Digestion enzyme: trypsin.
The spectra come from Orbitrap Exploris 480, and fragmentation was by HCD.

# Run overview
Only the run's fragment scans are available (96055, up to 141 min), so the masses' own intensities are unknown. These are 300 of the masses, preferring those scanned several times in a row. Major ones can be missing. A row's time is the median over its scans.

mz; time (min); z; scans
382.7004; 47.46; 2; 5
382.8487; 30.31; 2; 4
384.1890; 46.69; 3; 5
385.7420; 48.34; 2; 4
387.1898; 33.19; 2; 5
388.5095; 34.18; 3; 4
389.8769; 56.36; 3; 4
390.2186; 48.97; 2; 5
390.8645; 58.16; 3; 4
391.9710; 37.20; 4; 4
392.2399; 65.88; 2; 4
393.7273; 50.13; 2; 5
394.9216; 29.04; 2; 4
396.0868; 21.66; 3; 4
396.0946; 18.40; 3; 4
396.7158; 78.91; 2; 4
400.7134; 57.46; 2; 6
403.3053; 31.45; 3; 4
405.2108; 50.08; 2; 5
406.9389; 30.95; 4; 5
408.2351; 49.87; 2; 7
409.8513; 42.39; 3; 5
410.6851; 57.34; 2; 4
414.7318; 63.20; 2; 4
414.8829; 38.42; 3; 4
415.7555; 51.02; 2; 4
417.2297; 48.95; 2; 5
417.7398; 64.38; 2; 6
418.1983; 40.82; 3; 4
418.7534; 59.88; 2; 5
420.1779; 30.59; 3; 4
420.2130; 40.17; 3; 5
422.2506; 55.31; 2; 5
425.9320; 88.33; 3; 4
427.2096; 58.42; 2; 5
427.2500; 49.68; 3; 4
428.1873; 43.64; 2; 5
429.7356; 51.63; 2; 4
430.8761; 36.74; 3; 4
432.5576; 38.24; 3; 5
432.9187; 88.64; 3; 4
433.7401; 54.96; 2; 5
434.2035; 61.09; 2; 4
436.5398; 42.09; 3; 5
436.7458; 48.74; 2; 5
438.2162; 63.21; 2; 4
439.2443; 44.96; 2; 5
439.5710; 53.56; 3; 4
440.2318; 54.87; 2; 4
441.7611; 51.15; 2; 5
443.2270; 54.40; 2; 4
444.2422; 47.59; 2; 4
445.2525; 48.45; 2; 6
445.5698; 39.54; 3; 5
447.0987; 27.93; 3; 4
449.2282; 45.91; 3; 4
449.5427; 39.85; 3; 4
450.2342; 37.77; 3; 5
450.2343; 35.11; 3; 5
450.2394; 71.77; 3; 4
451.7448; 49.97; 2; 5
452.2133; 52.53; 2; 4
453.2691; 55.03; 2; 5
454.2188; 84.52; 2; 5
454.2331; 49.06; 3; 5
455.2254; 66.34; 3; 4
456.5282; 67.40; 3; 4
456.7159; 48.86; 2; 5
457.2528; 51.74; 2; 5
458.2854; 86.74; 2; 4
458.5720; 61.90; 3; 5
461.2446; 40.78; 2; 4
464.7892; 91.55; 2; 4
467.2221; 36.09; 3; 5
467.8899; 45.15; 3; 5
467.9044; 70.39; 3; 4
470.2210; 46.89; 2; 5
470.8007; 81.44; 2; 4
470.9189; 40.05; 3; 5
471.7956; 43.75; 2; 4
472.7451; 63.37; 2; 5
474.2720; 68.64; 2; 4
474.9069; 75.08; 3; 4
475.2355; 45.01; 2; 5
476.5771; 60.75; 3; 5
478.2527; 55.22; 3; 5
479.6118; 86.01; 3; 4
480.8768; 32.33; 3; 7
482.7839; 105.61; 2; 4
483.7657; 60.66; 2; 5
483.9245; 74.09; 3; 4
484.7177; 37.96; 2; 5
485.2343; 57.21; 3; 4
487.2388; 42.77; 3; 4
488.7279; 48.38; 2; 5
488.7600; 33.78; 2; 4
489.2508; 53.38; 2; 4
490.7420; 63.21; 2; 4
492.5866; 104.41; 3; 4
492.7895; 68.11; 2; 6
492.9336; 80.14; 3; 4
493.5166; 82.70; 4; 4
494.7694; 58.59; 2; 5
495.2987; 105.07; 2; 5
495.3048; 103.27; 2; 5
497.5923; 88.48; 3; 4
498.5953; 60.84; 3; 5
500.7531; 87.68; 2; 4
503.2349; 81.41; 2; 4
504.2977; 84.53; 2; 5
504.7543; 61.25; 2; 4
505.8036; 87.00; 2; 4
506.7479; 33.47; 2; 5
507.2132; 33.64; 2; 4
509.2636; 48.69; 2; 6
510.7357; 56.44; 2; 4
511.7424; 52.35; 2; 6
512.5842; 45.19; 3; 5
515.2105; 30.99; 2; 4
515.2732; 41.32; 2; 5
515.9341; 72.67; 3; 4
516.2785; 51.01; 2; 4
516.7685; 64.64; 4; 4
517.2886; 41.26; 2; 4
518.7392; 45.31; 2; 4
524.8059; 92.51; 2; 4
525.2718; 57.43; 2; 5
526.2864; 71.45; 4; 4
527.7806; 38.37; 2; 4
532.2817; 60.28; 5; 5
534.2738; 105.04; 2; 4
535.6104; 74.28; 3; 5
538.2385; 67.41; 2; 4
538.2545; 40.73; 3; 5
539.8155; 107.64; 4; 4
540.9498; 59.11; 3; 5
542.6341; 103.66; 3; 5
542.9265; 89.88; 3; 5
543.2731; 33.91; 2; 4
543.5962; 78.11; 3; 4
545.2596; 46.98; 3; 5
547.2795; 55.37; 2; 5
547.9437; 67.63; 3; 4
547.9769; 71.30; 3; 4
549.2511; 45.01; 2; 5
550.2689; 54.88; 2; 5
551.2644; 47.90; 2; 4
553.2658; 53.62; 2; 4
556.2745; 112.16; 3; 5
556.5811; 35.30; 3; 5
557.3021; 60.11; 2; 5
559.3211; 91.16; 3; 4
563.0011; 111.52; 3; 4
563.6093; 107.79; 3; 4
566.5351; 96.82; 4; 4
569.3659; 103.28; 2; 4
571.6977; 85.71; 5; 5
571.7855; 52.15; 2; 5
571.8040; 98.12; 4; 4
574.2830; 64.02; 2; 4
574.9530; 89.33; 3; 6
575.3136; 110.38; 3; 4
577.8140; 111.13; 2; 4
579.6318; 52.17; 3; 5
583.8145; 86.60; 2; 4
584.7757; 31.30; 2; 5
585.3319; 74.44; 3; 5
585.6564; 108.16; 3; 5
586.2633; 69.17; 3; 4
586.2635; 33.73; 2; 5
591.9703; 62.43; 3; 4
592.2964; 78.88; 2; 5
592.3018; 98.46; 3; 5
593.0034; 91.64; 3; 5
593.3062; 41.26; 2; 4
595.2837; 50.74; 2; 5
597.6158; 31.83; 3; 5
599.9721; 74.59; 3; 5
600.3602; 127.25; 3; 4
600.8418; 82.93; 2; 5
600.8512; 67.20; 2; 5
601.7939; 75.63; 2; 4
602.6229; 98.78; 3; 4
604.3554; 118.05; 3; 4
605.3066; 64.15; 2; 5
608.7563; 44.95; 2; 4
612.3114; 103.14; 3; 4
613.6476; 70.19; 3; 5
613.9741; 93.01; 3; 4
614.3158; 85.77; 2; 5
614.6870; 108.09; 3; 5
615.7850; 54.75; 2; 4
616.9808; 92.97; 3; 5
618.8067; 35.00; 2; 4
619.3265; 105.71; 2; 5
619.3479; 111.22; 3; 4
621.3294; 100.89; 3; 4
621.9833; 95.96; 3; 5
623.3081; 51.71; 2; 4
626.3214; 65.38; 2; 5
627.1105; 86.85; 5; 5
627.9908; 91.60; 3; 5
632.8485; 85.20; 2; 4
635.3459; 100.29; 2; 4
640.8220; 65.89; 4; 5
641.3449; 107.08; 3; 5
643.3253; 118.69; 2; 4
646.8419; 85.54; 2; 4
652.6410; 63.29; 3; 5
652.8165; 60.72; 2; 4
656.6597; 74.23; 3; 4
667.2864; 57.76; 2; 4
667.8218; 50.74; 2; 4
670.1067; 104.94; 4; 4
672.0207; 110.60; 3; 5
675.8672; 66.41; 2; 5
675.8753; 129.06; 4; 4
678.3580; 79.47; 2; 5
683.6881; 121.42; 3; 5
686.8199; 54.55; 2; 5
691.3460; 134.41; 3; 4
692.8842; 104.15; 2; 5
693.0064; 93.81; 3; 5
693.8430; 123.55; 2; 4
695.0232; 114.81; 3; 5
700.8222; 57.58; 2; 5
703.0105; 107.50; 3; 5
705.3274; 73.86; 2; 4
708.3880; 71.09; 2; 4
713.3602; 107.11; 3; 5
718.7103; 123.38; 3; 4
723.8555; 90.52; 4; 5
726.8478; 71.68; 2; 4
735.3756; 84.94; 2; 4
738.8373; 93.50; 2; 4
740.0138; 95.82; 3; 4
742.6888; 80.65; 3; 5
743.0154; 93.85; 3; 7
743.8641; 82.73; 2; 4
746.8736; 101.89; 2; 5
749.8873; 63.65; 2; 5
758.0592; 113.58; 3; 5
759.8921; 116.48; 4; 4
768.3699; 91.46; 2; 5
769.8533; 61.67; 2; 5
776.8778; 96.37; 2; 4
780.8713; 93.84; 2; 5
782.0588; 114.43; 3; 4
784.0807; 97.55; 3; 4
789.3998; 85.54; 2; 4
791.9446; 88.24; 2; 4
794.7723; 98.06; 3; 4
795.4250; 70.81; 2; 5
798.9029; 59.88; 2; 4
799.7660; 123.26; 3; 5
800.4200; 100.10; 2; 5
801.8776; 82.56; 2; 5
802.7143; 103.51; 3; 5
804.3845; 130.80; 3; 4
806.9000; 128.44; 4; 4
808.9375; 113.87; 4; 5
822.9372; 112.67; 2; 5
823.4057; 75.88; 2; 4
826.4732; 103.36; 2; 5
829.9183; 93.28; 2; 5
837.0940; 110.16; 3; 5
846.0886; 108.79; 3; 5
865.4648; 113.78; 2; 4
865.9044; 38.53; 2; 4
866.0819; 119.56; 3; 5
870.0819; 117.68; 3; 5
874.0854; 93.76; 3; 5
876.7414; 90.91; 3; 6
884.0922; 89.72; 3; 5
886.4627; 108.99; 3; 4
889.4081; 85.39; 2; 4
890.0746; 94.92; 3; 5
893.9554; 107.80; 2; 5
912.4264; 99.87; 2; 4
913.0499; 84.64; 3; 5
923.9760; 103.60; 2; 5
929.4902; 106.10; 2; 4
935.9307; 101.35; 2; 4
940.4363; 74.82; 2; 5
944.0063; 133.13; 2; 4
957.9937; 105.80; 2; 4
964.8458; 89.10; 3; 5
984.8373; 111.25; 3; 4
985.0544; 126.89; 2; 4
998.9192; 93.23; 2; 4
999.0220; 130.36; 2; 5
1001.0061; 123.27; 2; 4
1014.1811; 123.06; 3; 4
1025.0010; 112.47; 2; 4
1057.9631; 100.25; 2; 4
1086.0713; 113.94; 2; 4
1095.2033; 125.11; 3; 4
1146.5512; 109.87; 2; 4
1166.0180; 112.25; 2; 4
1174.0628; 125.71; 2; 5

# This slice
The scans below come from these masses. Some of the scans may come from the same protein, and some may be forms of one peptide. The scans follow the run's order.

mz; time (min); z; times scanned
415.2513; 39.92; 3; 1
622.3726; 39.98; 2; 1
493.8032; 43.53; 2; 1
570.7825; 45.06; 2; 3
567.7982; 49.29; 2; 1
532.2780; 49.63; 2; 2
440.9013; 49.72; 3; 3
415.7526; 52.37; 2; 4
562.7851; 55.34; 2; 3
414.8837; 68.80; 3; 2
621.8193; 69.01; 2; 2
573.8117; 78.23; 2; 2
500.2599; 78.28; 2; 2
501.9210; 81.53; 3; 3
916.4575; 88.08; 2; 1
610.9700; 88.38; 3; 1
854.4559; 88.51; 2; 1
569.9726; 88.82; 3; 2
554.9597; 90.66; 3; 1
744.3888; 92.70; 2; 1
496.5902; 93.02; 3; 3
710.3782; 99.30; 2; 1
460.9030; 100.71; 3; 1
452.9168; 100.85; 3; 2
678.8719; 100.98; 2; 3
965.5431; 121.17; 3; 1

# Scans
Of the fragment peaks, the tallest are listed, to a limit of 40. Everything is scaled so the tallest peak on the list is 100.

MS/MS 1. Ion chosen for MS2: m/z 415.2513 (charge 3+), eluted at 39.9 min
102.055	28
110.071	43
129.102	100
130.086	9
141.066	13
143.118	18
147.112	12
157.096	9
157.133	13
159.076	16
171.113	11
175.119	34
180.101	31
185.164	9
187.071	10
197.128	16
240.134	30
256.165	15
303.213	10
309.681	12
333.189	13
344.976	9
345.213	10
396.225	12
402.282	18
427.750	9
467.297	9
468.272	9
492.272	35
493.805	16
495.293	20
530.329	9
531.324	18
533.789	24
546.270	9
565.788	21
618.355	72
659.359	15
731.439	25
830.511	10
Labelled peaks: {"y1 +R": 175.12, "y2 +K": 303.21, "y3 +V": 402.28, "y4 +E": 531.32, "y5 +S": 618.36, "y5^2": 309.68, "y6 +L": 731.44, "y7 +V": 830.51, "y9^2 +GV": 493.81, "b2-H2O": 240.13, "b4-H2O": 396.23, "b5-H2O": 495.29, "a1": 102.06, "internal GVV": 256.17}
Hits:
* EKGVVLSEVKR (prob. 0.99)

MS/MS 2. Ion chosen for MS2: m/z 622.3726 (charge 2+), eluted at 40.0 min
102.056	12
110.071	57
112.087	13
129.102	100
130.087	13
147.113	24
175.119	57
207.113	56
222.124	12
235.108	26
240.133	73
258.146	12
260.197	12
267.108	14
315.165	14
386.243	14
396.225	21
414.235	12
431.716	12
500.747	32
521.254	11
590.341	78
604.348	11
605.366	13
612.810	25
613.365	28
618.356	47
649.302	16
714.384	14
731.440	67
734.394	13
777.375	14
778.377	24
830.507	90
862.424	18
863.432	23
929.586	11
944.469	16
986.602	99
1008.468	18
Same neutral mass as scan 1, in a different charge state and at about the same time. The peaks in common include that scan's y1, y5, y6 and y7.
Labelled peaks: {"y1 +R": 175.12, "y5": 618.36, "y6 +L": 731.44, "y7 +V": 830.51, "y8 +V": 929.59, "y9 +G": 986.60, "b2 +EK": 258.15, "b3 +G": 315.17, "b4 +V": 414.24, "b2-H2O": 240.13, "b4-H2O": 396.23, "a1": 102.06, "precursor-H2O^2": 613.37, "Imm-R-NH3": 112.09}
Hits:
* EKGVVLSEVKR (prob. 0.99)

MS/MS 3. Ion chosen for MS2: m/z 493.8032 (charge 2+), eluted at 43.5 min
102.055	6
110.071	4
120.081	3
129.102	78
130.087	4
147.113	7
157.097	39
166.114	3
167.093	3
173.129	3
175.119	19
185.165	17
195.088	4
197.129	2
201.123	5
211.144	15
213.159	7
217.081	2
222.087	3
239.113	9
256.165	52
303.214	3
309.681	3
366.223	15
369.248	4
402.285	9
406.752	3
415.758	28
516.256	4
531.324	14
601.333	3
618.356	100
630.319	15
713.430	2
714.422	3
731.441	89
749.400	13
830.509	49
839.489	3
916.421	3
Relative to scan 2, the neutral mass is about 257.14 Da lighter. The peaks in common include scan 2's y1, y5, y6 and y7. Shifted by that mass: that scan's b4 to 157.10 (b2 here).
Labelled peaks: {"y1 +R": 175.12, "y2 +K": 303.21, "y3 +V": 402.29, "y4 +E": 531.32, "y5 +S": 618.36, "y5^2": 309.68, "y6 +L": 731.44, "y6^2": 366.22, "y7 +V": 830.51, "y7^2": 415.76, "b2 +GV": 157.10, "b3 +V": 256.17, "b4 +L": 369.25, "y5-NH3": 601.33, "y6-H2O": 713.43, "a2": 129.10, "internal LS-CO": 173.13, "internal VL-CO": 185.17, "internal LS": 201.12, "internal VL": 213.16, "internal SE": 217.08, "Imm-E": 102.06}
Hits:
* GVVLSEVKR (prob. 0.99)

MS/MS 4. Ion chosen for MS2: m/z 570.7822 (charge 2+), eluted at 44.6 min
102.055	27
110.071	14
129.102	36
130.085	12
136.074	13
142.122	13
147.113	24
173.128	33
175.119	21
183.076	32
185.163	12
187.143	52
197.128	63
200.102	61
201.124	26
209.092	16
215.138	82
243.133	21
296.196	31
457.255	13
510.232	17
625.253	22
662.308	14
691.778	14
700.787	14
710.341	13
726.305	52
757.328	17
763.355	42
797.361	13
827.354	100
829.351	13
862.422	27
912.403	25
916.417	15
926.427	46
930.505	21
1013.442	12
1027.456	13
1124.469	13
Labelled peaks: {"y1 +R": 175.12, "y4 +SM(+15.99)T": 510.23, "y5 +D": 625.25, "y6 +T": 726.31, "y7 +T": 827.35, "y8 +V": 926.43, "y9 +T": 1027.46, "b2 +LT": 215.14, "y6-CH4SO": 662.31, "y7-CH4SO": 763.36, "y8-CH4SO": 862.42, "b2-H2O": 197.13, "b3-H2O": 296.20, "a2": 187.14, "internal TV-CO": 173.13, "internal TV": 201.12}
Hits:
* LTVTTDSM(+15.99)TR (prob. 0.99)

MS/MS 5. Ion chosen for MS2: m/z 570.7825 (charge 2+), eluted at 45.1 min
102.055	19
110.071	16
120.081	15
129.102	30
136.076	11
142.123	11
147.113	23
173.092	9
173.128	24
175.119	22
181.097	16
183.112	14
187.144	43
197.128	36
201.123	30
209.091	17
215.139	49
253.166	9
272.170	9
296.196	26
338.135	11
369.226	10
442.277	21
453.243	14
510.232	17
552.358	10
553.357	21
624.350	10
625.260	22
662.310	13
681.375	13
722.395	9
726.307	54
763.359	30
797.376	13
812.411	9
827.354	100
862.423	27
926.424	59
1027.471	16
The same precursor as scan 4 and at about the same time. Shared peaks include that scan's b2, y1, y4, y5, y6, y7, y8 and y9.
Labelled peaks: {"y1 +R": 175.12, "y4 +SM(+15.99)T": 510.23, "y5 +D": 625.26, "y6 +T": 726.31, "y7 +T": 827.35, "y8 +V": 926.42, "y9 +T": 1027.47, "b2 +LT": 215.14, "y6-CH4SO": 662.31, "y7-CH4SO": 763.36, "y8-CH4SO": 862.42, "b2-H2O": 197.13, "b3-H2O": 296.20, "a2": 187.14, "internal TV-CO": 173.13, "internal TV-H2O": 183.11, "internal TV": 201.12}
Hits:
* LTVTTDSM(+15.99)TR (prob. 0.99)

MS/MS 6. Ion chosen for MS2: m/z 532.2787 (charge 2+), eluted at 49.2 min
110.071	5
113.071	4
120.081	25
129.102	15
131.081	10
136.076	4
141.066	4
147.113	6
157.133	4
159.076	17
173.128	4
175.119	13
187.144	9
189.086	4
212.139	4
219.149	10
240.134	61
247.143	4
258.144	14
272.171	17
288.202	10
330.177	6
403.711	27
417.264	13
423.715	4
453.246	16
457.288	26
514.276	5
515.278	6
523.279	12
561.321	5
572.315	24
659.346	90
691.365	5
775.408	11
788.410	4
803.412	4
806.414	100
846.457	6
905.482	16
Labelled peaks: {"y1 +R": 175.12, "y2 +P": 272.17, "y4 +GK": 457.29, "y5 +D": 572.32, "y6 +S": 659.35, "y6^2": 330.18, "y7 +F": 806.41, "y7^2": 403.71, "y8 +V": 905.48, "y8^2": 453.25, "b2 +GT": 159.08, "b3 +V": 258.14, "y7-H2O": 788.41, "b2-H2O": 141.07, "b3-H2O": 240.13, "a2": 131.08, "precursor-H2O^2": 523.28, "internal VF-CO": 219.15, "internal VF": 247.14, "Imm-F": 120.08}
Hits:
* GTVFSDGKPR (prob. 0.99)

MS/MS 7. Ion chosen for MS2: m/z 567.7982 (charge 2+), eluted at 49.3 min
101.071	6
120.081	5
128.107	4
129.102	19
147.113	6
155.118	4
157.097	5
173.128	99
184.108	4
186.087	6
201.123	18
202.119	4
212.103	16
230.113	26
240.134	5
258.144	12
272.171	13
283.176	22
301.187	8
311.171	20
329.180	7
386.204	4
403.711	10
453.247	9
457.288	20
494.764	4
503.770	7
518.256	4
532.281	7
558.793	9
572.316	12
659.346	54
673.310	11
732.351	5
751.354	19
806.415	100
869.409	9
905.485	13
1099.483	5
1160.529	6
Against scan 6, the neutral mass is about 71.04 Da heavier. The peaks in common include scan 6's y2, y4, y5, y6, y7, y7^2, y8 and y8^2. Moved by the same mass: scan 6's b2 to 230.11 (b3 here), b3 to 329.18 (b4 here).
Labelled peaks: {"y2 +PR": 272.17, "y4 +GK": 457.29, "y5 +D": 572.32, "y6 +S": 659.35, "y7 +F": 806.42, "y7^2": 403.71, "y8 +V": 905.49, "y8^2": 453.25, "y9^2 +T": 503.77, "y10^2 +G": 532.28, "b3 +AGT": 230.11, "b4 +V": 329.18, "y9-H2O^2": 494.76, "b3-H2O": 212.10, "b4-H2O": 311.17, "a2": 101.07, "a3": 202.12, "a4": 301.19, "precursor-H2O^2": 558.79, "internal TV-CO": 173.13, "internal TV": 201.12, "internal GTV-H2O": 240.13, "internal GTV": 258.14, "internal GKP": 283.18, "Imm-F": 120.08}
Hits:
* AGTVFSDGKPR (prob. 0.99)

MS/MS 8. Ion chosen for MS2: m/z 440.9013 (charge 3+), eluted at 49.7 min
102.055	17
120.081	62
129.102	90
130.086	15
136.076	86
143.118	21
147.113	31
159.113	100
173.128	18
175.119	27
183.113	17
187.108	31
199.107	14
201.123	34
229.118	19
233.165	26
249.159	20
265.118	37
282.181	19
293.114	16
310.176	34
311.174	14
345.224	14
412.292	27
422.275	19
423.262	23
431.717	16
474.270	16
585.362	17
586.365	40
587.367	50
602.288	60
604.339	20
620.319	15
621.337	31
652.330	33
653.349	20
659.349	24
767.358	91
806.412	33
Relative to scan 6, this peptide measures about 257.14 Da heavier. Shared peaks include scan 6's y1, y6 and y7.
Labelled peaks: {"y1 +R": 175.12, "y6": 659.35, "y7 +F": 806.41, "b2 +SV": 187.11, "a2": 159.11, "Imm-F": 120.08}
Hits:
* SVAGTVFSDGKPR (prob. 0.75)
* anything else (prob. 0.25)

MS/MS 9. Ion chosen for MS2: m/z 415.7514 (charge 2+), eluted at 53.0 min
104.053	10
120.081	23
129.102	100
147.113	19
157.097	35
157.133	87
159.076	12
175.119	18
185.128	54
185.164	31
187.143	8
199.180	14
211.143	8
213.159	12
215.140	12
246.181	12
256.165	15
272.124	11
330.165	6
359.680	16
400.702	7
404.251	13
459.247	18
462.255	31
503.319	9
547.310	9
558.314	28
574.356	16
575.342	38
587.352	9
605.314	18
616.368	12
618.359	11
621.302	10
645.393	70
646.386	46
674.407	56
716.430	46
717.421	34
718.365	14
Relative to scan 3, the neutral mass is about 156.10 Da lighter. Shared peaks include that scan's b2 and b3. Shifted by that mass: that scan's y2 to 147.11 (y1 here), y3 to 246.18 (y2 here), y5 to 462.26 (y4 here), y6 to 575.34 (y5 here), y7 to 674.41 (y6 here).
Labelled peaks: {"y1 +K": 147.11, "y2 +V": 246.18, "y4 +SE": 462.26, "y5 +L": 575.34, "y6 +V": 674.41, "b2 +GV": 157.10, "b3 +V": 256.17, "y5-NH3": 558.31, "a2": 129.10, "internal LSE": 330.17}
Hits:
* GVVLSEVK (prob. 0.85)
* anything else (prob. 0.15)

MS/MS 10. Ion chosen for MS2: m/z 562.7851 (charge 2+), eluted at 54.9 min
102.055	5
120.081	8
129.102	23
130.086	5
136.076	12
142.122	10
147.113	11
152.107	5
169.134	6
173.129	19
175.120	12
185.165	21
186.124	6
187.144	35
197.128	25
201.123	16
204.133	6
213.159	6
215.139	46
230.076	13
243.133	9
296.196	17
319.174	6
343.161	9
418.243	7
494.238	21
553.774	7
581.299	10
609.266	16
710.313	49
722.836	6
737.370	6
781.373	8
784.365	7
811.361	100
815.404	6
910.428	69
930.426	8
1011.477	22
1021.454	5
Against scan 4, this peptide measures about 15.99 Da lighter. Recurring here: scan 4's b2 and y1. Shifted by that mass: scan 4's y4 to 494.24, y5 to 609.27, y6 to 710.31, y7 to 811.36, y8 to 910.43.
Labelled peaks: {"y1 +R": 175.12, "y4 +SMT": 494.24, "y5 +D": 609.27, "y6 +T": 710.31, "y7 +T": 811.36, "y8 +V": 910.43, "y9 +T": 1011.48, "b2 +LT": 215.14, "b2-H2O": 197.13, "b3-H2O": 296.20, "a2": 187.14, "precursor-H2O^2": 553.77, "internal TV-CO": 173.13, "internal TV": 201.12}
Hits:
* LTVTTDSMTR (prob. 0.99)
Another precursor seems to contribute: IEEAEGKDSFYVSGR, charge 3, m/z 562.94; its peaks: b2 243.13, y3 319.17, y4 418.24, y5 581.30, y7 815.40, y8 930.43

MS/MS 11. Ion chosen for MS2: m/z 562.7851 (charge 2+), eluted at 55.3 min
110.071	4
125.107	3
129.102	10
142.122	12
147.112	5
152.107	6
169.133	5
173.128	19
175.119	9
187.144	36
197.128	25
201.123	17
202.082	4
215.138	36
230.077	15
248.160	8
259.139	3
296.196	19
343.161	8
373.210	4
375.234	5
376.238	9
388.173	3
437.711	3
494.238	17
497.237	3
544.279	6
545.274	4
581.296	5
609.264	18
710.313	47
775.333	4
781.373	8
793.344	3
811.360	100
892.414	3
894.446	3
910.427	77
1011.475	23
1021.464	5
The same precursor as scan 10 and at about the same time. Shared peaks include scan 10's b2, y1, y4, y5, y6, y7, y8 and y9.
Labelled peaks: {"y1 +R": 175.12, "y4 +SMT": 494.24, "y5 +D": 609.26, "y6 +T": 710.31, "y7 +T": 811.36, "y8 +V": 910.43, "y9 +T": 1011.48, "b2 +LT": 215.14, "y2-NH3": 259.14, "y7-H2O": 793.34, "y8-H2O": 892.41, "y9-H2O^2": 497.24, "b2-H2O": 197.13, "b3-H2O": 296.20, "a2": 187.14, "internal TV-CO": 173.13, "internal TV": 201.12}
Hits:
* LTVTTDSMTR (prob. 0.99)

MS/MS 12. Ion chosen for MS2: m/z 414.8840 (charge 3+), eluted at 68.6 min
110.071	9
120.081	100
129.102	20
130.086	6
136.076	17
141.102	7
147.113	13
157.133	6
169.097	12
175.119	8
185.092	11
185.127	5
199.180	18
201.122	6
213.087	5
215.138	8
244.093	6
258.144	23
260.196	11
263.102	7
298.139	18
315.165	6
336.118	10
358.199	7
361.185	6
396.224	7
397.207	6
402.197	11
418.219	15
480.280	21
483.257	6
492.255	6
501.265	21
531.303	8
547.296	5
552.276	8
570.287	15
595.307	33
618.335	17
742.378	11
Labelled peaks: {"y1 +K": 147.11, "y2 +I": 260.20, "y4 +GY": 480.28, "y5 +D": 595.31, "y6 +F": 742.38, "b4": 402.20, "b5 +V": 501.27, "y1-H2O": 129.10, "y1-NH3": 130.09, "b5-H2O": 483.26, "internal TGV": 258.14, "internal FD": 263.10, "internal DGY": 336.12, "Imm-F": 120.08, "Imm-Y": 136.08}
Hits:
* DKTGVFDGYIK (prob. 0.99)

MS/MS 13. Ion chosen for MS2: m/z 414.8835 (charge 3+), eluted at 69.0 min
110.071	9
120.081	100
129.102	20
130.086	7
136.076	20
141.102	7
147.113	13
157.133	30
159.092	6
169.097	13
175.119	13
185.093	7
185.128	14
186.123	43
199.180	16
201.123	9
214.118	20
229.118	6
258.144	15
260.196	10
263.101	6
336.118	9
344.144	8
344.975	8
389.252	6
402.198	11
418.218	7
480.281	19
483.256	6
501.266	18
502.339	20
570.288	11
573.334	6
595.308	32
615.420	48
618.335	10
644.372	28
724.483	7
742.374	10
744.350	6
Same precursor as scan 12 and at about the same time. Shared peaks include scan 12's b4, b5, y1, y2, y4, y5 and y6.
Labelled peaks: {"y1 +K": 147.11, "y2 +I": 260.20, "y4 +GY": 480.28, "y5 +D": 595.31, "y6 +F": 742.37, "b4": 402.20, "b5 +V": 501.27, "y1-H2O": 129.10, "y1-NH3": 130.09, "b5-H2O": 483.26, "internal TGV": 258.14, "internal DGY": 336.12, "Imm-F": 120.08, "Imm-Y": 136.08}
Hits:
* DKTGVFDGYIK (prob. 0.99)

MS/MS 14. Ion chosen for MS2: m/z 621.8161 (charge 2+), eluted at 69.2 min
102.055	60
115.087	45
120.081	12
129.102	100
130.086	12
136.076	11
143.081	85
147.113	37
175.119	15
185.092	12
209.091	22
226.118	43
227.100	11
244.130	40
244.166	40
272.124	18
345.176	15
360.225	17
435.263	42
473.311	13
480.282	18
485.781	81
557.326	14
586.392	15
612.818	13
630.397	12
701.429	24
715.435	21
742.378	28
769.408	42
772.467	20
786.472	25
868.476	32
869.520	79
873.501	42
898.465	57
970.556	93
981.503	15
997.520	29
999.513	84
The same neutral mass as scan 13, at another charge and at about the same time. Shared peaks include scan 13's y1, y4 and y6.
Labelled peaks: {"y1 +K": 147.11, "y4 +GYI": 480.28, "y6 +FD": 742.38, "y8 +GV": 898.47, "y9 +T": 999.51, "b2 +DK": 244.13, "b3 +T": 345.18, "y1-H2O": 129.10, "y1-NH3": 130.09, "y9-H2O": 981.50, "b2-H2O": 226.12, "b2-NH3": 227.10, "precursor-H2O^2": 612.82, "Imm-F": 120.08, "Imm-Y": 136.08}
Hits:
* DKTGVFDGYIK (prob. 0.90)
Another precursor seems to contribute: KPVSIDEVEPAADIVKR, charge 3, m/z 622.68; its peaks: y1 175.12, y5 630.40, y6 701.43, b7 769.41, y7 772.47, b8 868.48, y8 869.52, b9 997.52

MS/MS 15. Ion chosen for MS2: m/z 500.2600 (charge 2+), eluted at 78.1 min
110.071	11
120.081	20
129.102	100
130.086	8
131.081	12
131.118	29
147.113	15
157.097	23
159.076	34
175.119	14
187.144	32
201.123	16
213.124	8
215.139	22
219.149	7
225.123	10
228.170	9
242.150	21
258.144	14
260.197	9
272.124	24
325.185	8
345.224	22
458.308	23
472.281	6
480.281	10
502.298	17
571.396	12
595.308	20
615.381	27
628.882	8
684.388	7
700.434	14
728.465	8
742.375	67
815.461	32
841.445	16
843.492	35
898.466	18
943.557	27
Relative to scan 14, this peptide measures about 243.11 Da lighter. Shared peaks include scan 14's y1, y4, y6 and y8.
Labelled peaks: {"y1 +K": 147.11, "y2 +I": 260.20, "y4 +GY": 480.28, "y5 +D": 595.31, "y6 +F": 742.38, "y7 +V": 841.45, "y8 +G": 898.47, "b2 +TG": 159.08, "b3 +V": 258.14, "y1-H2O": 129.10, "y1-NH3": 130.09, "a2": 131.08, "Imm-F": 120.08}
Hits:
* TGVFDGYIK (prob. 0.99)
Another precursor seems to contribute: IQTIVKDELIAVR, charge 3, m/z 499.97; its peaks: y1 175.12, b2 242.15, y3 345.22, y4 458.31, y5 571.40, y6 700.43, y7 815.46, y8 943.56

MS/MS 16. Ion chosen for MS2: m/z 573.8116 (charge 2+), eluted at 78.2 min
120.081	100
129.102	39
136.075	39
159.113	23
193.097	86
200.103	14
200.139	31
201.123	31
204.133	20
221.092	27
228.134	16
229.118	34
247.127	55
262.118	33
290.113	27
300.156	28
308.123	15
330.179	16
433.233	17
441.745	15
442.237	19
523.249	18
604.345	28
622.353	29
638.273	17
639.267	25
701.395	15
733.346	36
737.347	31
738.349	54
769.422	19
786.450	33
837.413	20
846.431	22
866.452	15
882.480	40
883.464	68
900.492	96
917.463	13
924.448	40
Labelled peaks: {"y2 +ID": 247.13, "b2 +QA": 200.10, "b7": 786.45, "b8 +N": 900.49, "y2-H2O": 229.12, "b6-NH3": 622.35, "b7-NH3": 769.42, "b8-H2O": 882.48, "b8-NH3": 883.46, "b8-H2O^2": 441.75, "b8-NH3^2": 442.24, "internal AK": 200.14, "internal NI": 228.13, "internal FN": 262.12, "Imm-F": 120.08}
Hits:
* QAKPLTFNID (prob. 0.90)

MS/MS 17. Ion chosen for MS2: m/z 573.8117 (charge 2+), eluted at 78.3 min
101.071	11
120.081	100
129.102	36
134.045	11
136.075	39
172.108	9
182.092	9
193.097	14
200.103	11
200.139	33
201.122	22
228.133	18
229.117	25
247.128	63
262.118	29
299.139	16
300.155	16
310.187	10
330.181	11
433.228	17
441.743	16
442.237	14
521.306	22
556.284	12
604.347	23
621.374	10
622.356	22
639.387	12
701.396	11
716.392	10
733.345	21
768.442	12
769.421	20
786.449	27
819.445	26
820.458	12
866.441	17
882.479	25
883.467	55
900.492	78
The same precursor as scan 16 and at about the same time. Shared peaks include scan 16's b2, b7, b8 and y2.
Labelled peaks: {"y1 +D": 134.05, "y2 +I": 247.13, "b2 +QA": 200.10, "b6": 639.39, "b7 +F": 786.45, "b8 +N": 900.49, "y2-H2O": 229.12, "b2-H2O": 182.09, "b3-H2O": 310.19, "b5-NH3": 521.31, "b6-H2O": 621.37, "b6-NH3": 622.36, "b7-H2O": 768.44, "b7-NH3": 769.42, "b8-H2O": 882.48, "b8-NH3": 883.47, "b8-H2O^2": 441.74, "b8-NH3^2": 442.24, "a1": 101.07, "a2": 172.11, "internal AK": 200.14, "internal NI": 228.13, "internal FN": 262.12, "Imm-F": 120.08}
Hits:
* QAKPLTFNID (prob. 0.99)

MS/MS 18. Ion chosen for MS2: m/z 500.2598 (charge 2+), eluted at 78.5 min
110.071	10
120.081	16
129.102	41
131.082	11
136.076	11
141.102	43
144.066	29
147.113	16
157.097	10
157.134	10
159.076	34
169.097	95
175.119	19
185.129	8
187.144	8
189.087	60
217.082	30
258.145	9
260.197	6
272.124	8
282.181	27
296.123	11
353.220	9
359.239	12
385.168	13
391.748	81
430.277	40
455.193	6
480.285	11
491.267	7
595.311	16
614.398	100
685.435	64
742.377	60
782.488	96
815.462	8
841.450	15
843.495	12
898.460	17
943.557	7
The same precursor as scan 15 and at about the same time. Recurring here: scan 15's b3, y1, y2, y4, y5, y6, y7 and y8.
Labelled peaks: {"y1 +K": 147.11, "y2 +I": 260.20, "y4 +GY": 480.29, "y5 +D": 595.31, "y6 +F": 742.38, "y7 +V": 841.45, "y8 +G": 898.46, "b2 +TG": 159.08, "b3 +V": 258.15, "y1-H2O": 129.10, "a2": 131.08, "Imm-F": 120.08, "Imm-Y": 136.08}
Hits:
* TGVFDGYIK (prob. 0.99)
Another precursor seems to contribute: DTPAIAAALR, charge 2, m/z 499.78; its peaks: y1 175.12, b2 217.08, y3 359.24, y4 430.28, y6 614.40, y7 685.44, y8 782.49

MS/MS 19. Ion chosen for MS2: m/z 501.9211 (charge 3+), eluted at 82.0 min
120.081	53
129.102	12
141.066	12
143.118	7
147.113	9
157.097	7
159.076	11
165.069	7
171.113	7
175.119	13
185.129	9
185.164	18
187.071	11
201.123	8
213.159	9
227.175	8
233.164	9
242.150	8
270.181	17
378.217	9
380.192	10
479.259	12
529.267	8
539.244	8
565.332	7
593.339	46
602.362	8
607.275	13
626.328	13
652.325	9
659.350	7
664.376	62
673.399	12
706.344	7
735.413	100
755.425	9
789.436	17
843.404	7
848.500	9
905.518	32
Labelled peaks: {"y1 +K": 147.11, "y5": 607.28, "y6 +V": 706.34, "y7 +H": 843.40, "y9^2 +TL": 529.27, "y11^2 +FI": 659.35, "b2 +AD": 187.07, "y1-H2O": 129.10, "a2": 159.08, "Imm-F": 120.08}
Hits:
* ADFITLHVPM(+15.99)TDK (prob. 0.99)
Another precursor seems to contribute: VGIAAGTIFR, charge 2, m/z 502.80; its peaks: b2 157.10, y1 175.12, b3 270.18, y5 593.34, y6 664.38, y7 735.41, y8 848.50, y9 905.52

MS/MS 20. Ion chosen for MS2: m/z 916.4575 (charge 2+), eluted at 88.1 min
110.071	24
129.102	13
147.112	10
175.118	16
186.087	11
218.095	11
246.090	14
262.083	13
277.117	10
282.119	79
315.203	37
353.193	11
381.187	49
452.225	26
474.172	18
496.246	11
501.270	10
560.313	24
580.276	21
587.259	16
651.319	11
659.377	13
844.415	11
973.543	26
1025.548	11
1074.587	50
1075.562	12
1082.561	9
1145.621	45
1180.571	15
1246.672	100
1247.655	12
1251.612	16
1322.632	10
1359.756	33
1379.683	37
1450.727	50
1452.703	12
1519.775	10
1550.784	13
Labelled peaks: {"y1 +K": 147.11, "y3 +PA": 315.20, "y10": 1180.57, "y11 +A": 1251.61, "y13 +GA": 1379.68, "y14 +A": 1450.73, "b3 +SGH": 282.12, "b4 +V": 381.19, "b5 +A": 452.23, "b7 +GA": 580.28, "b8 +A": 651.32, "y1-H2O": 129.10, "a4": 353.19, "internal FE": 277.12, "Imm-H": 110.07}
Hits:
* SGHVAGAAFDVFEVEPAK with an M+1 precursor (prob. 0.90)

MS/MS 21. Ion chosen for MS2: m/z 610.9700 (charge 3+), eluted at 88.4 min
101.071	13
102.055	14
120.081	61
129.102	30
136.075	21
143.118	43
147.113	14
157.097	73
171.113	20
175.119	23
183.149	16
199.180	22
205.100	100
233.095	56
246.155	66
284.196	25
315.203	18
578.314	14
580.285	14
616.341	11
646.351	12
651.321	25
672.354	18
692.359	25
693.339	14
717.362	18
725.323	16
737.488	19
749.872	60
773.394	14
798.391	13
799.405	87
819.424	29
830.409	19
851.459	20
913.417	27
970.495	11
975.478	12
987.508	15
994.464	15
Labelled peaks: {"y1 +K": 147.11, "y3 +PA": 315.20, "y6 +EVE": 672.35, "y7 +F": 819.42, "b7": 580.29, "b8 +A": 651.32, "b9 +F": 798.39, "b10 +D": 913.42, "y1-H2O": 129.10, "Imm-E": 102.06, "Imm-F": 120.08}
Hits:
* SGHVAGAAFDVFEVEPAK (prob. 0.90)

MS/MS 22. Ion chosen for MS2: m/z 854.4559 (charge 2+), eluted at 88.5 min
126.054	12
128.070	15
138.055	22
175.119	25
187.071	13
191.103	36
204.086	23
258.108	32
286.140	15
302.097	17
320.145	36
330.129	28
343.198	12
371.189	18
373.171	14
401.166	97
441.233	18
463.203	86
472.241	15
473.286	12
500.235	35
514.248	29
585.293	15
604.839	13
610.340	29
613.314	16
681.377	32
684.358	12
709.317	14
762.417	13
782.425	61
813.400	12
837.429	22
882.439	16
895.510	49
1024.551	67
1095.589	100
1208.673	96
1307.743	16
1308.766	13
Labelled peaks: {"y1 +R": 175.12, "y4 +QAV": 473.29, "y5 +H": 610.34, "y6 +A": 681.38, "y7 +T": 782.43, "y8 +L": 895.51, "y9 +E": 1024.55, "y10 +A": 1095.59, "y11 +L": 1208.67, "y11^2": 604.84, "y12 +V": 1307.74, "b3 +VDD": 330.13, "b4 +A": 401.17, "b5 +V": 500.24, "b6 +L": 613.31, "b7 +A": 684.36, "b8 +E": 813.40, "a4": 373.17, "a5": 472.24, "internal DA": 187.07, "internal DAV": 286.14, "internal DDA": 302.10}
Hits:
* VDDAVLAELTAHQAVR (prob. 0.99)

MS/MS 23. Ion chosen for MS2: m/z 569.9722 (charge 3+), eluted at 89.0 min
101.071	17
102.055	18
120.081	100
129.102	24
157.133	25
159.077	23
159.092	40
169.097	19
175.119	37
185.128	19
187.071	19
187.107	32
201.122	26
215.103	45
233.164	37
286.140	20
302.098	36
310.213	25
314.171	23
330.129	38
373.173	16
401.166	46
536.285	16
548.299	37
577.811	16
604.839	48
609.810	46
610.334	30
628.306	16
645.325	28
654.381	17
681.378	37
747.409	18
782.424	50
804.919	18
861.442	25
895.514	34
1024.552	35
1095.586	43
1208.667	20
The same neutral mass as scan 22, at another charge. Shared peaks include scan 22's y1, y6, y7, y8, y9, y10, y11 and y11^2.
Labelled peaks: {"y1 +R": 175.12, "y6": 681.38, "y7 +T": 782.42, "y8 +L": 895.51, "y9 +E": 1024.55, "y10 +A": 1095.59, "y10^2": 548.30, "y11 +L": 1208.67, "y11^2": 604.84, "y12^2 +V": 654.38, "y14^2 +DA": 747.41, "y15^2 +D": 804.92, "b2 +VD": 215.10, "b3 +D": 330.13, "b4 +A": 401.17, "a2": 187.11, "a4": 373.17, "internal LA-CO": 157.13, "internal DA-CO": 159.08, "internal LA": 185.13, "internal DA": 187.07, "internal DAV": 286.14, "internal DDA": 302.10, "internal LAE": 314.17, "Imm-Q": 101.07, "Imm-E": 102.06}
Hits:
* VDDAVLAELTAHQAVR (prob. 0.99)

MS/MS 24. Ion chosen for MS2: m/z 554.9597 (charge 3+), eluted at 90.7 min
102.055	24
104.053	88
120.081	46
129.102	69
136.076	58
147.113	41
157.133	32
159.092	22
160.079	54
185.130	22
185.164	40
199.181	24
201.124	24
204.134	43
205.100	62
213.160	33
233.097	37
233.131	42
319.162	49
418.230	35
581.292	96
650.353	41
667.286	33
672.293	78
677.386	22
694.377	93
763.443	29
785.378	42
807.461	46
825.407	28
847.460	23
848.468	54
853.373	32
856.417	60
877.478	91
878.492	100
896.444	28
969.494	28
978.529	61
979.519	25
Labelled peaks: {"y1 +K": 147.11, "y2 +G": 204.13, "y3 +D": 319.16, "y4 +V": 418.23, "y5 +Y": 581.29, "y6 +L": 694.38, "y7 +L": 807.46, "y8 +A": 878.49, "b7": 672.29, "b8 +I": 785.38, "b9 +A": 856.42, "b10 +L": 969.49, "y1-H2O": 129.10, "internal AI-CO": 157.13, "internal AI": 185.13, "Imm-Y": 136.08}
Hits:
* DKQGGDAIALLYVDGK (prob. 0.99)

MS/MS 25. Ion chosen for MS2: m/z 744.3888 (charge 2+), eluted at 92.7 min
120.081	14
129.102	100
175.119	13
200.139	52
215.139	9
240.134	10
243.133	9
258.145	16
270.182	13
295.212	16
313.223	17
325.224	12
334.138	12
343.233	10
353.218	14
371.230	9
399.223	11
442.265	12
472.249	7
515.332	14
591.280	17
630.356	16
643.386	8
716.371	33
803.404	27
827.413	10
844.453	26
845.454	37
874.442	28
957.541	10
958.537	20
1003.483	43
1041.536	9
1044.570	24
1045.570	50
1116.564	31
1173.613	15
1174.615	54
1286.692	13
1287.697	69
Labelled peaks: {"y5": 591.28, "y7 +HV": 827.41, "y9 +TL": 1041.54, "b3 +ADF": 334.14, "y1-H2O": 129.10, "Imm-F": 120.08}
Hits:
* ADFITLHVPMTDK (prob. 0.90)
Another precursor seems to contribute: AKLESLVDDLVQR, charge 2, m/z 743.42; its peaks: y1 175.12, b2 200.14, b3 313.22, b4 442.27, y4 515.33, y5 630.36, y7 844.45, y8 957.54, y9 1044.57, y10 1173.61, y11 1286.69

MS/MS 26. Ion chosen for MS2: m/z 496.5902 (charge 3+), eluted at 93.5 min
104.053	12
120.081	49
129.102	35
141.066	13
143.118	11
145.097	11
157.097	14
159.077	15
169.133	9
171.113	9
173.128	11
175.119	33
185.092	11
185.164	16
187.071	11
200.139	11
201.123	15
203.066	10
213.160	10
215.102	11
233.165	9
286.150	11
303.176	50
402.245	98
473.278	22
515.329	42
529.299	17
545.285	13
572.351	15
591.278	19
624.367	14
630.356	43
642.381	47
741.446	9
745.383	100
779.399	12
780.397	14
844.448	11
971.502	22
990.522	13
Labelled peaks: {"y5": 591.28, "b2 +AD": 187.07, "y1-H2O": 129.10, "b7-H2O": 780.40, "a2": 159.08, "Imm-M": 104.05, "Imm-F": 120.08}
Hits:
* ADFITLHVPMTDK (prob. 0.60)
* anything else (prob. 0.40)
Another precursor seems to contribute: AKLESLVDDLVQR, charge 3, m/z 495.95; its peaks: y1 175.12, b2 200.14, y2 303.18, y3 402.25, y4 515.33, b5 529.30, y5 630.36, b6 642.38, b7 741.45, y6 745.38, y7 844.45, b9 971.50

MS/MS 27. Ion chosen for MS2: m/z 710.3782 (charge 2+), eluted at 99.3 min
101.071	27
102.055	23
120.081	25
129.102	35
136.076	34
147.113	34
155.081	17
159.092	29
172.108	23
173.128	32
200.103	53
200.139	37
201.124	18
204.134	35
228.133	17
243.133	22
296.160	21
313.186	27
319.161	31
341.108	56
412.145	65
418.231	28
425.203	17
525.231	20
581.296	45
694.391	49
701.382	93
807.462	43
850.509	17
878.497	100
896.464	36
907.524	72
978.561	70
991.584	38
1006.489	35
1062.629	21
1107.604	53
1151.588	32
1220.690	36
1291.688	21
Relative to scan 24, this peptide measures about 243.12 Da lighter. The peaks in common include that scan's y1, y2, y3, y4, y5, y7 and y8.
Labelled peaks: {"y1 +K": 147.11, "y2 +G": 204.13, "y3 +D": 319.16, "y4 +V": 418.23, "y5 +Y": 581.30, "y7 +LL": 807.46, "y8 +A": 878.50, "y9 +I": 991.58, "y10 +A": 1062.63, "y13 +GGD": 1291.69, "y1-H2O": 129.10, "b4-NH3": 341.11, "b5-NH3": 412.15, "b6-NH3": 525.23, "a1": 101.07, "Imm-Y": 136.08}
Hits:
* QGGDAIALLYVDGK (prob. 0.99)
Another precursor seems to contribute: QALEAGGVIASYLK, charge 2, m/z 710.40; its peaks: b2 200.10, b3 313.19, y8 850.51, y9 907.52, y10 978.56, y11 1107.60, y12 1220.69

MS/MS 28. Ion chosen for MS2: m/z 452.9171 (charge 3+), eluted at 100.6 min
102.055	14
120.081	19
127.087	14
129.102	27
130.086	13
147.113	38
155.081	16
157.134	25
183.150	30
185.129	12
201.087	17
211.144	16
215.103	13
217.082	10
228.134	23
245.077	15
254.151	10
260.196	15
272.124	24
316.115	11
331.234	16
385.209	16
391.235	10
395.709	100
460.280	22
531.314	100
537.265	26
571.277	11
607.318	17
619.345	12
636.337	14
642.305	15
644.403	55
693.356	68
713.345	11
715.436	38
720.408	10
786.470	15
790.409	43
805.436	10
Labelled peaks: {"y1 +K": 147.11, "y2 +I": 260.20, "y3 +A": 331.23, "y4 +E": 460.28, "y5 +A": 531.31, "y6 +L": 644.40, "y7 +A": 715.44, "y8 +A": 786.47, "b3 +GGL": 228.13, "b6 +VDE": 571.28, "b7 +A": 642.31, "b8 +A": 713.35, "y1-H2O": 129.10, "y1-NH3": 130.09, "internal EAA": 272.12, "internal DEA": 316.12, "internal GLVD": 385.21, "Imm-E": 102.06}
Hits:
* GGLVDEAALAEAIK (prob. 0.99)

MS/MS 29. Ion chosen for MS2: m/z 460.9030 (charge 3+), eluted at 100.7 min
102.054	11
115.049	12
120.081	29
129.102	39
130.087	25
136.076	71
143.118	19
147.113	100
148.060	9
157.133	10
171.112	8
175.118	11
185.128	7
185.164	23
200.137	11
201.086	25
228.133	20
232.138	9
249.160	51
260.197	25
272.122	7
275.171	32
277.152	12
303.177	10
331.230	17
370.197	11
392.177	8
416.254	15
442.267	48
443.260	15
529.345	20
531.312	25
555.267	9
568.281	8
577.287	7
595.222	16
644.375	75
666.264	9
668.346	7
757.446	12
Against scan 28, the neutral mass is about 23.96 Da heavier. Shared peaks include scan 28's b3, y1, y2, y3 and y5. Moved by the same mass: that scan's b6 to 595.22, b7 to 666.26.
Labelled peaks: {"y1 +K": 147.11, "y2 +I": 260.20, "y3 +A": 331.23, "y5 +AE": 531.31, "y11^2": 577.29, "b2 +GG": 115.05, "b3 +L": 228.13, "b6 +VD(+23.96)E": 595.22, "b7 +A": 666.26, "y1-H2O": 129.10, "y1-NH3": 130.09, "y4-H2O": 442.27, "y11-H2O^2": 568.28, "a3": 200.14, "internal EAA": 272.12, "Imm-E": 102.05}
Hits:
* GGLVDEAALAEAIK and an aluminium ion in place of three protons (+23.958 Da), position not fixed by the fragments (prob. 0.90)

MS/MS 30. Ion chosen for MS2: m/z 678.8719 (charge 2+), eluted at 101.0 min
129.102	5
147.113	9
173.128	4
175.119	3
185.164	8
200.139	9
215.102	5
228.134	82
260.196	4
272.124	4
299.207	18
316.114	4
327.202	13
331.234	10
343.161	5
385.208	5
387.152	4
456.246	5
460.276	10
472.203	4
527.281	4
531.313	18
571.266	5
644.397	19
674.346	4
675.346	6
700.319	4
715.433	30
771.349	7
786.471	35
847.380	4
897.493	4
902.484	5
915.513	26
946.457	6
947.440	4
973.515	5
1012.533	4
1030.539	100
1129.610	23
The same neutral mass as scan 28, at another charge and at about the same time. The peaks in common include scan 28's y1, y2, y3, y4, y5, y6, y7 and y8.
Labelled peaks: {"y1 +K": 147.11, "y2 +I": 260.20, "y3 +A": 331.23, "y4 +E": 460.28, "y5 +A": 531.31, "y6 +L": 644.40, "y7 +A": 715.43, "y8 +A": 786.47, "y9 +E": 915.51, "y10 +D": 1030.54, "y11 +V": 1129.61, "b3 +GGL": 228.13, "b4 +V": 327.20, "b6 +DE": 571.27, "y1-H2O": 129.10, "y10-H2O": 1012.53, "a3": 200.14, "a4": 299.21, "internal VD": 215.10, "internal EAA": 272.12, "internal DEA": 316.11, "internal GLVD": 385.21, "internal DEAA": 387.15}
Hits:
* GGLVDEAALAEAIK (prob. 0.99)

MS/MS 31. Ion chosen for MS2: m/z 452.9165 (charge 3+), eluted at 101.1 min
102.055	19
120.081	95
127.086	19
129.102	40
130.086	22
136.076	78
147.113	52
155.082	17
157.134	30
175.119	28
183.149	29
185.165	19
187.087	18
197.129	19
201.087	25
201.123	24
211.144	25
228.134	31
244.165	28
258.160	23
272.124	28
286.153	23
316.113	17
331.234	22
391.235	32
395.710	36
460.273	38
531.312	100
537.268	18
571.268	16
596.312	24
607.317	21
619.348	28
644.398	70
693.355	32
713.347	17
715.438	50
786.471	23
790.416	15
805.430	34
Same neutral mass as scan 30, at another charge and at about the same time. Shared peaks include that scan's b6, y1, y3, y4, y5, y6, y7 and y8.
Labelled peaks: {"y1 +K": 147.11, "y3 +AI": 331.23, "y4 +E": 460.27, "y5 +A": 531.31, "y6 +L": 644.40, "y7 +A": 715.44, "y8 +A": 786.47, "b3 +GGL": 228.13, "b6 +VDE": 571.27, "b8 +AA": 713.35, "y1-H2O": 129.10, "y1-NH3": 130.09, "internal EAA": 272.12, "internal DEA": 316.11, "Imm-E": 102.06}
Hits:
* GGLVDEAALAEAIK (prob. 0.99)

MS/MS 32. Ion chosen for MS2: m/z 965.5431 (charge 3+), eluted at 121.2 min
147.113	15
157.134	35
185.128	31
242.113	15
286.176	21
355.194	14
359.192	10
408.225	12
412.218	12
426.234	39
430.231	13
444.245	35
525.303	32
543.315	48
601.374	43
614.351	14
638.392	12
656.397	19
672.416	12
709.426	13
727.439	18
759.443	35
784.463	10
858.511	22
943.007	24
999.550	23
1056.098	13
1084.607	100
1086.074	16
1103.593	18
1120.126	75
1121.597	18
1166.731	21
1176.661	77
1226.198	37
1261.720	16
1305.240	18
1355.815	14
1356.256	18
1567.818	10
Labelled peaks: {"y1 +K": 147.11, "y5": 601.37, "y6 +A": 672.42, "y7 +S": 759.44, "y8 +V": 858.51, "y10 +NM": 1103.59, "y17^2": 943.01, "y18^2 +I": 999.55, "y19^2 +L": 1056.10, "y20^2 +G": 1084.61, "y21^2 +A": 1120.13, "y22^2 +L": 1176.66, "y23^2 +V": 1226.20, "y24^2 +A": 1261.72, "y25^2 +S": 1305.24, "b2 +AL": 185.13, "b3 +T": 286.18, "b5 +SA": 444.25, "b6 +V": 543.32, "b7 +L": 656.40, "b8 +A": 727.44, "b9 +G": 784.46, "b12 +LIR": 1166.73, "b4-H2O": 355.19, "b5-H2O": 426.23, "b6-H2O": 525.30, "b7-H2O": 638.39, "b8-H2O": 709.43, "a2": 157.13, "internal TSAV": 359.19, "internal PQVS": 412.22}
Hits:
* ALTSAVLAGLIRPQVSDVNMVSAPIMIK (prob. 0.98)

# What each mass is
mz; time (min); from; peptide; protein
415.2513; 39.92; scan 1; EKGVVLSEVKR; D-3-phosphoglycerate dehydrogenase (Q1MC81)
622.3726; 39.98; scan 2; EKGVVLSEVKR; D-3-phosphoglycerate dehydrogenase (Q1MC81)
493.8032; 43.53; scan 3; GVVLSEVKR; D-3-phosphoglycerate dehydrogenase (Q1MC81)
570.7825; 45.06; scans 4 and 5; LTVTTDSM(+15.99)TR; D-3-phosphoglycerate dehydrogenase (Q1MC81)
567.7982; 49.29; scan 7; AGTVFSDGKPR; D-3-phosphoglycerate dehydrogenase (Q1MC81)
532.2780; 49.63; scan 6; GTVFSDGKPR; D-3-phosphoglycerate dehydrogenase (Q1MC81)
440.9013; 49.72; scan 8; SVAGTVFSDGKPR (uncertain); D-3-phosphoglycerate dehydrogenase (Q1MC81), if the peptide is right
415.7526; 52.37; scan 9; GVVLSEVK; D-3-phosphoglycerate dehydrogenase (Q1MC81)
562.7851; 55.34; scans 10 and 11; LTVTTDSMTR; D-3-phosphoglycerate dehydrogenase (Q1MC81)
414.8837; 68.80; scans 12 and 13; DKTGVFDGYIK; D-3-phosphoglycerate dehydrogenase (Q1MC81)
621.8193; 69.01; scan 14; DKTGVFDGYIK; D-3-phosphoglycerate dehydrogenase (Q1MC81)
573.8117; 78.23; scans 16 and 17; QAKPLTFNID; D-3-phosphoglycerate dehydrogenase (Q1MC81)
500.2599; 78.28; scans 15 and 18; TGVFDGYIK; D-3-phosphoglycerate dehydrogenase (Q1MC81)
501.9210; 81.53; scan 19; ADFITLHVPM(+15.99)TDK; D-3-phosphoglycerate dehydrogenase (Q1MC81)
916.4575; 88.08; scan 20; SGHVAGAAFDVFEVEPAK with an M+1 precursor; D-3-phosphoglycerate dehydrogenase (Q1MC81)
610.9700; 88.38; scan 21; SGHVAGAAFDVFEVEPAK; D-3-phosphoglycerate dehydrogenase (Q1MC81)
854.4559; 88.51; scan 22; VDDAVLAELTAHQAVR; D-3-phosphoglycerate dehydrogenase (Q1MC81)
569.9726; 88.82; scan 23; VDDAVLAELTAHQAVR; D-3-phosphoglycerate dehydrogenase (Q1MC81)
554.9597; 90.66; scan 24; DKQGGDAIALLYVDGK; D-3-phosphoglycerate dehydrogenase (Q1MC81)
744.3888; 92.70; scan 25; ADFITLHVPMTDK; D-3-phosphoglycerate dehydrogenase (Q1MC81)
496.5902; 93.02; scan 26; ADFITLHVPMTDK (uncertain); D-3-phosphoglycerate dehydrogenase (Q1MC81), if the peptide is right
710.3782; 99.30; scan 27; QGGDAIALLYVDGK; D-3-phosphoglycerate dehydrogenase (Q1MC81)
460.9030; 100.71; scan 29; GGLVDEAALAEAIK and an aluminium ion in place of three protons (+23.958 Da), position not fixed by the fragments; D-3-phosphoglycerate dehydrogenase (Q1MC81)
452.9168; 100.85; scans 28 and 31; GGLVDEAALAEAIK; D-3-phosphoglycerate dehydrogenase (Q1MC81)
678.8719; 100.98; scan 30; GGLVDEAALAEAIK; D-3-phosphoglycerate dehydrogenase (Q1MC81)
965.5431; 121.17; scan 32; ALTSAVLAGLIRPQVSDVNMVSAPIMIK; D-3-phosphoglycerate dehydrogenase (Q1MC81)

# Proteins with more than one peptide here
- Scans 1, 2, 3, 4, 5, 6, 7, 9, 10, 11, 12, 13, 14, 15, 16, 17, 18, 19, 20, 21, 22, 23, 24, 25, 27, 28, 29, 30, 31 and 32: 16 peptides of D-3-phosphoglycerate dehydrogenase (RL3960, Q1MC81, Rhizobium johnstonii). These scans cover residues 198-210, 235-266, 367-426, 429-439 and 490-531 of its 531 residues. Scans 8 and 26 may belong here too.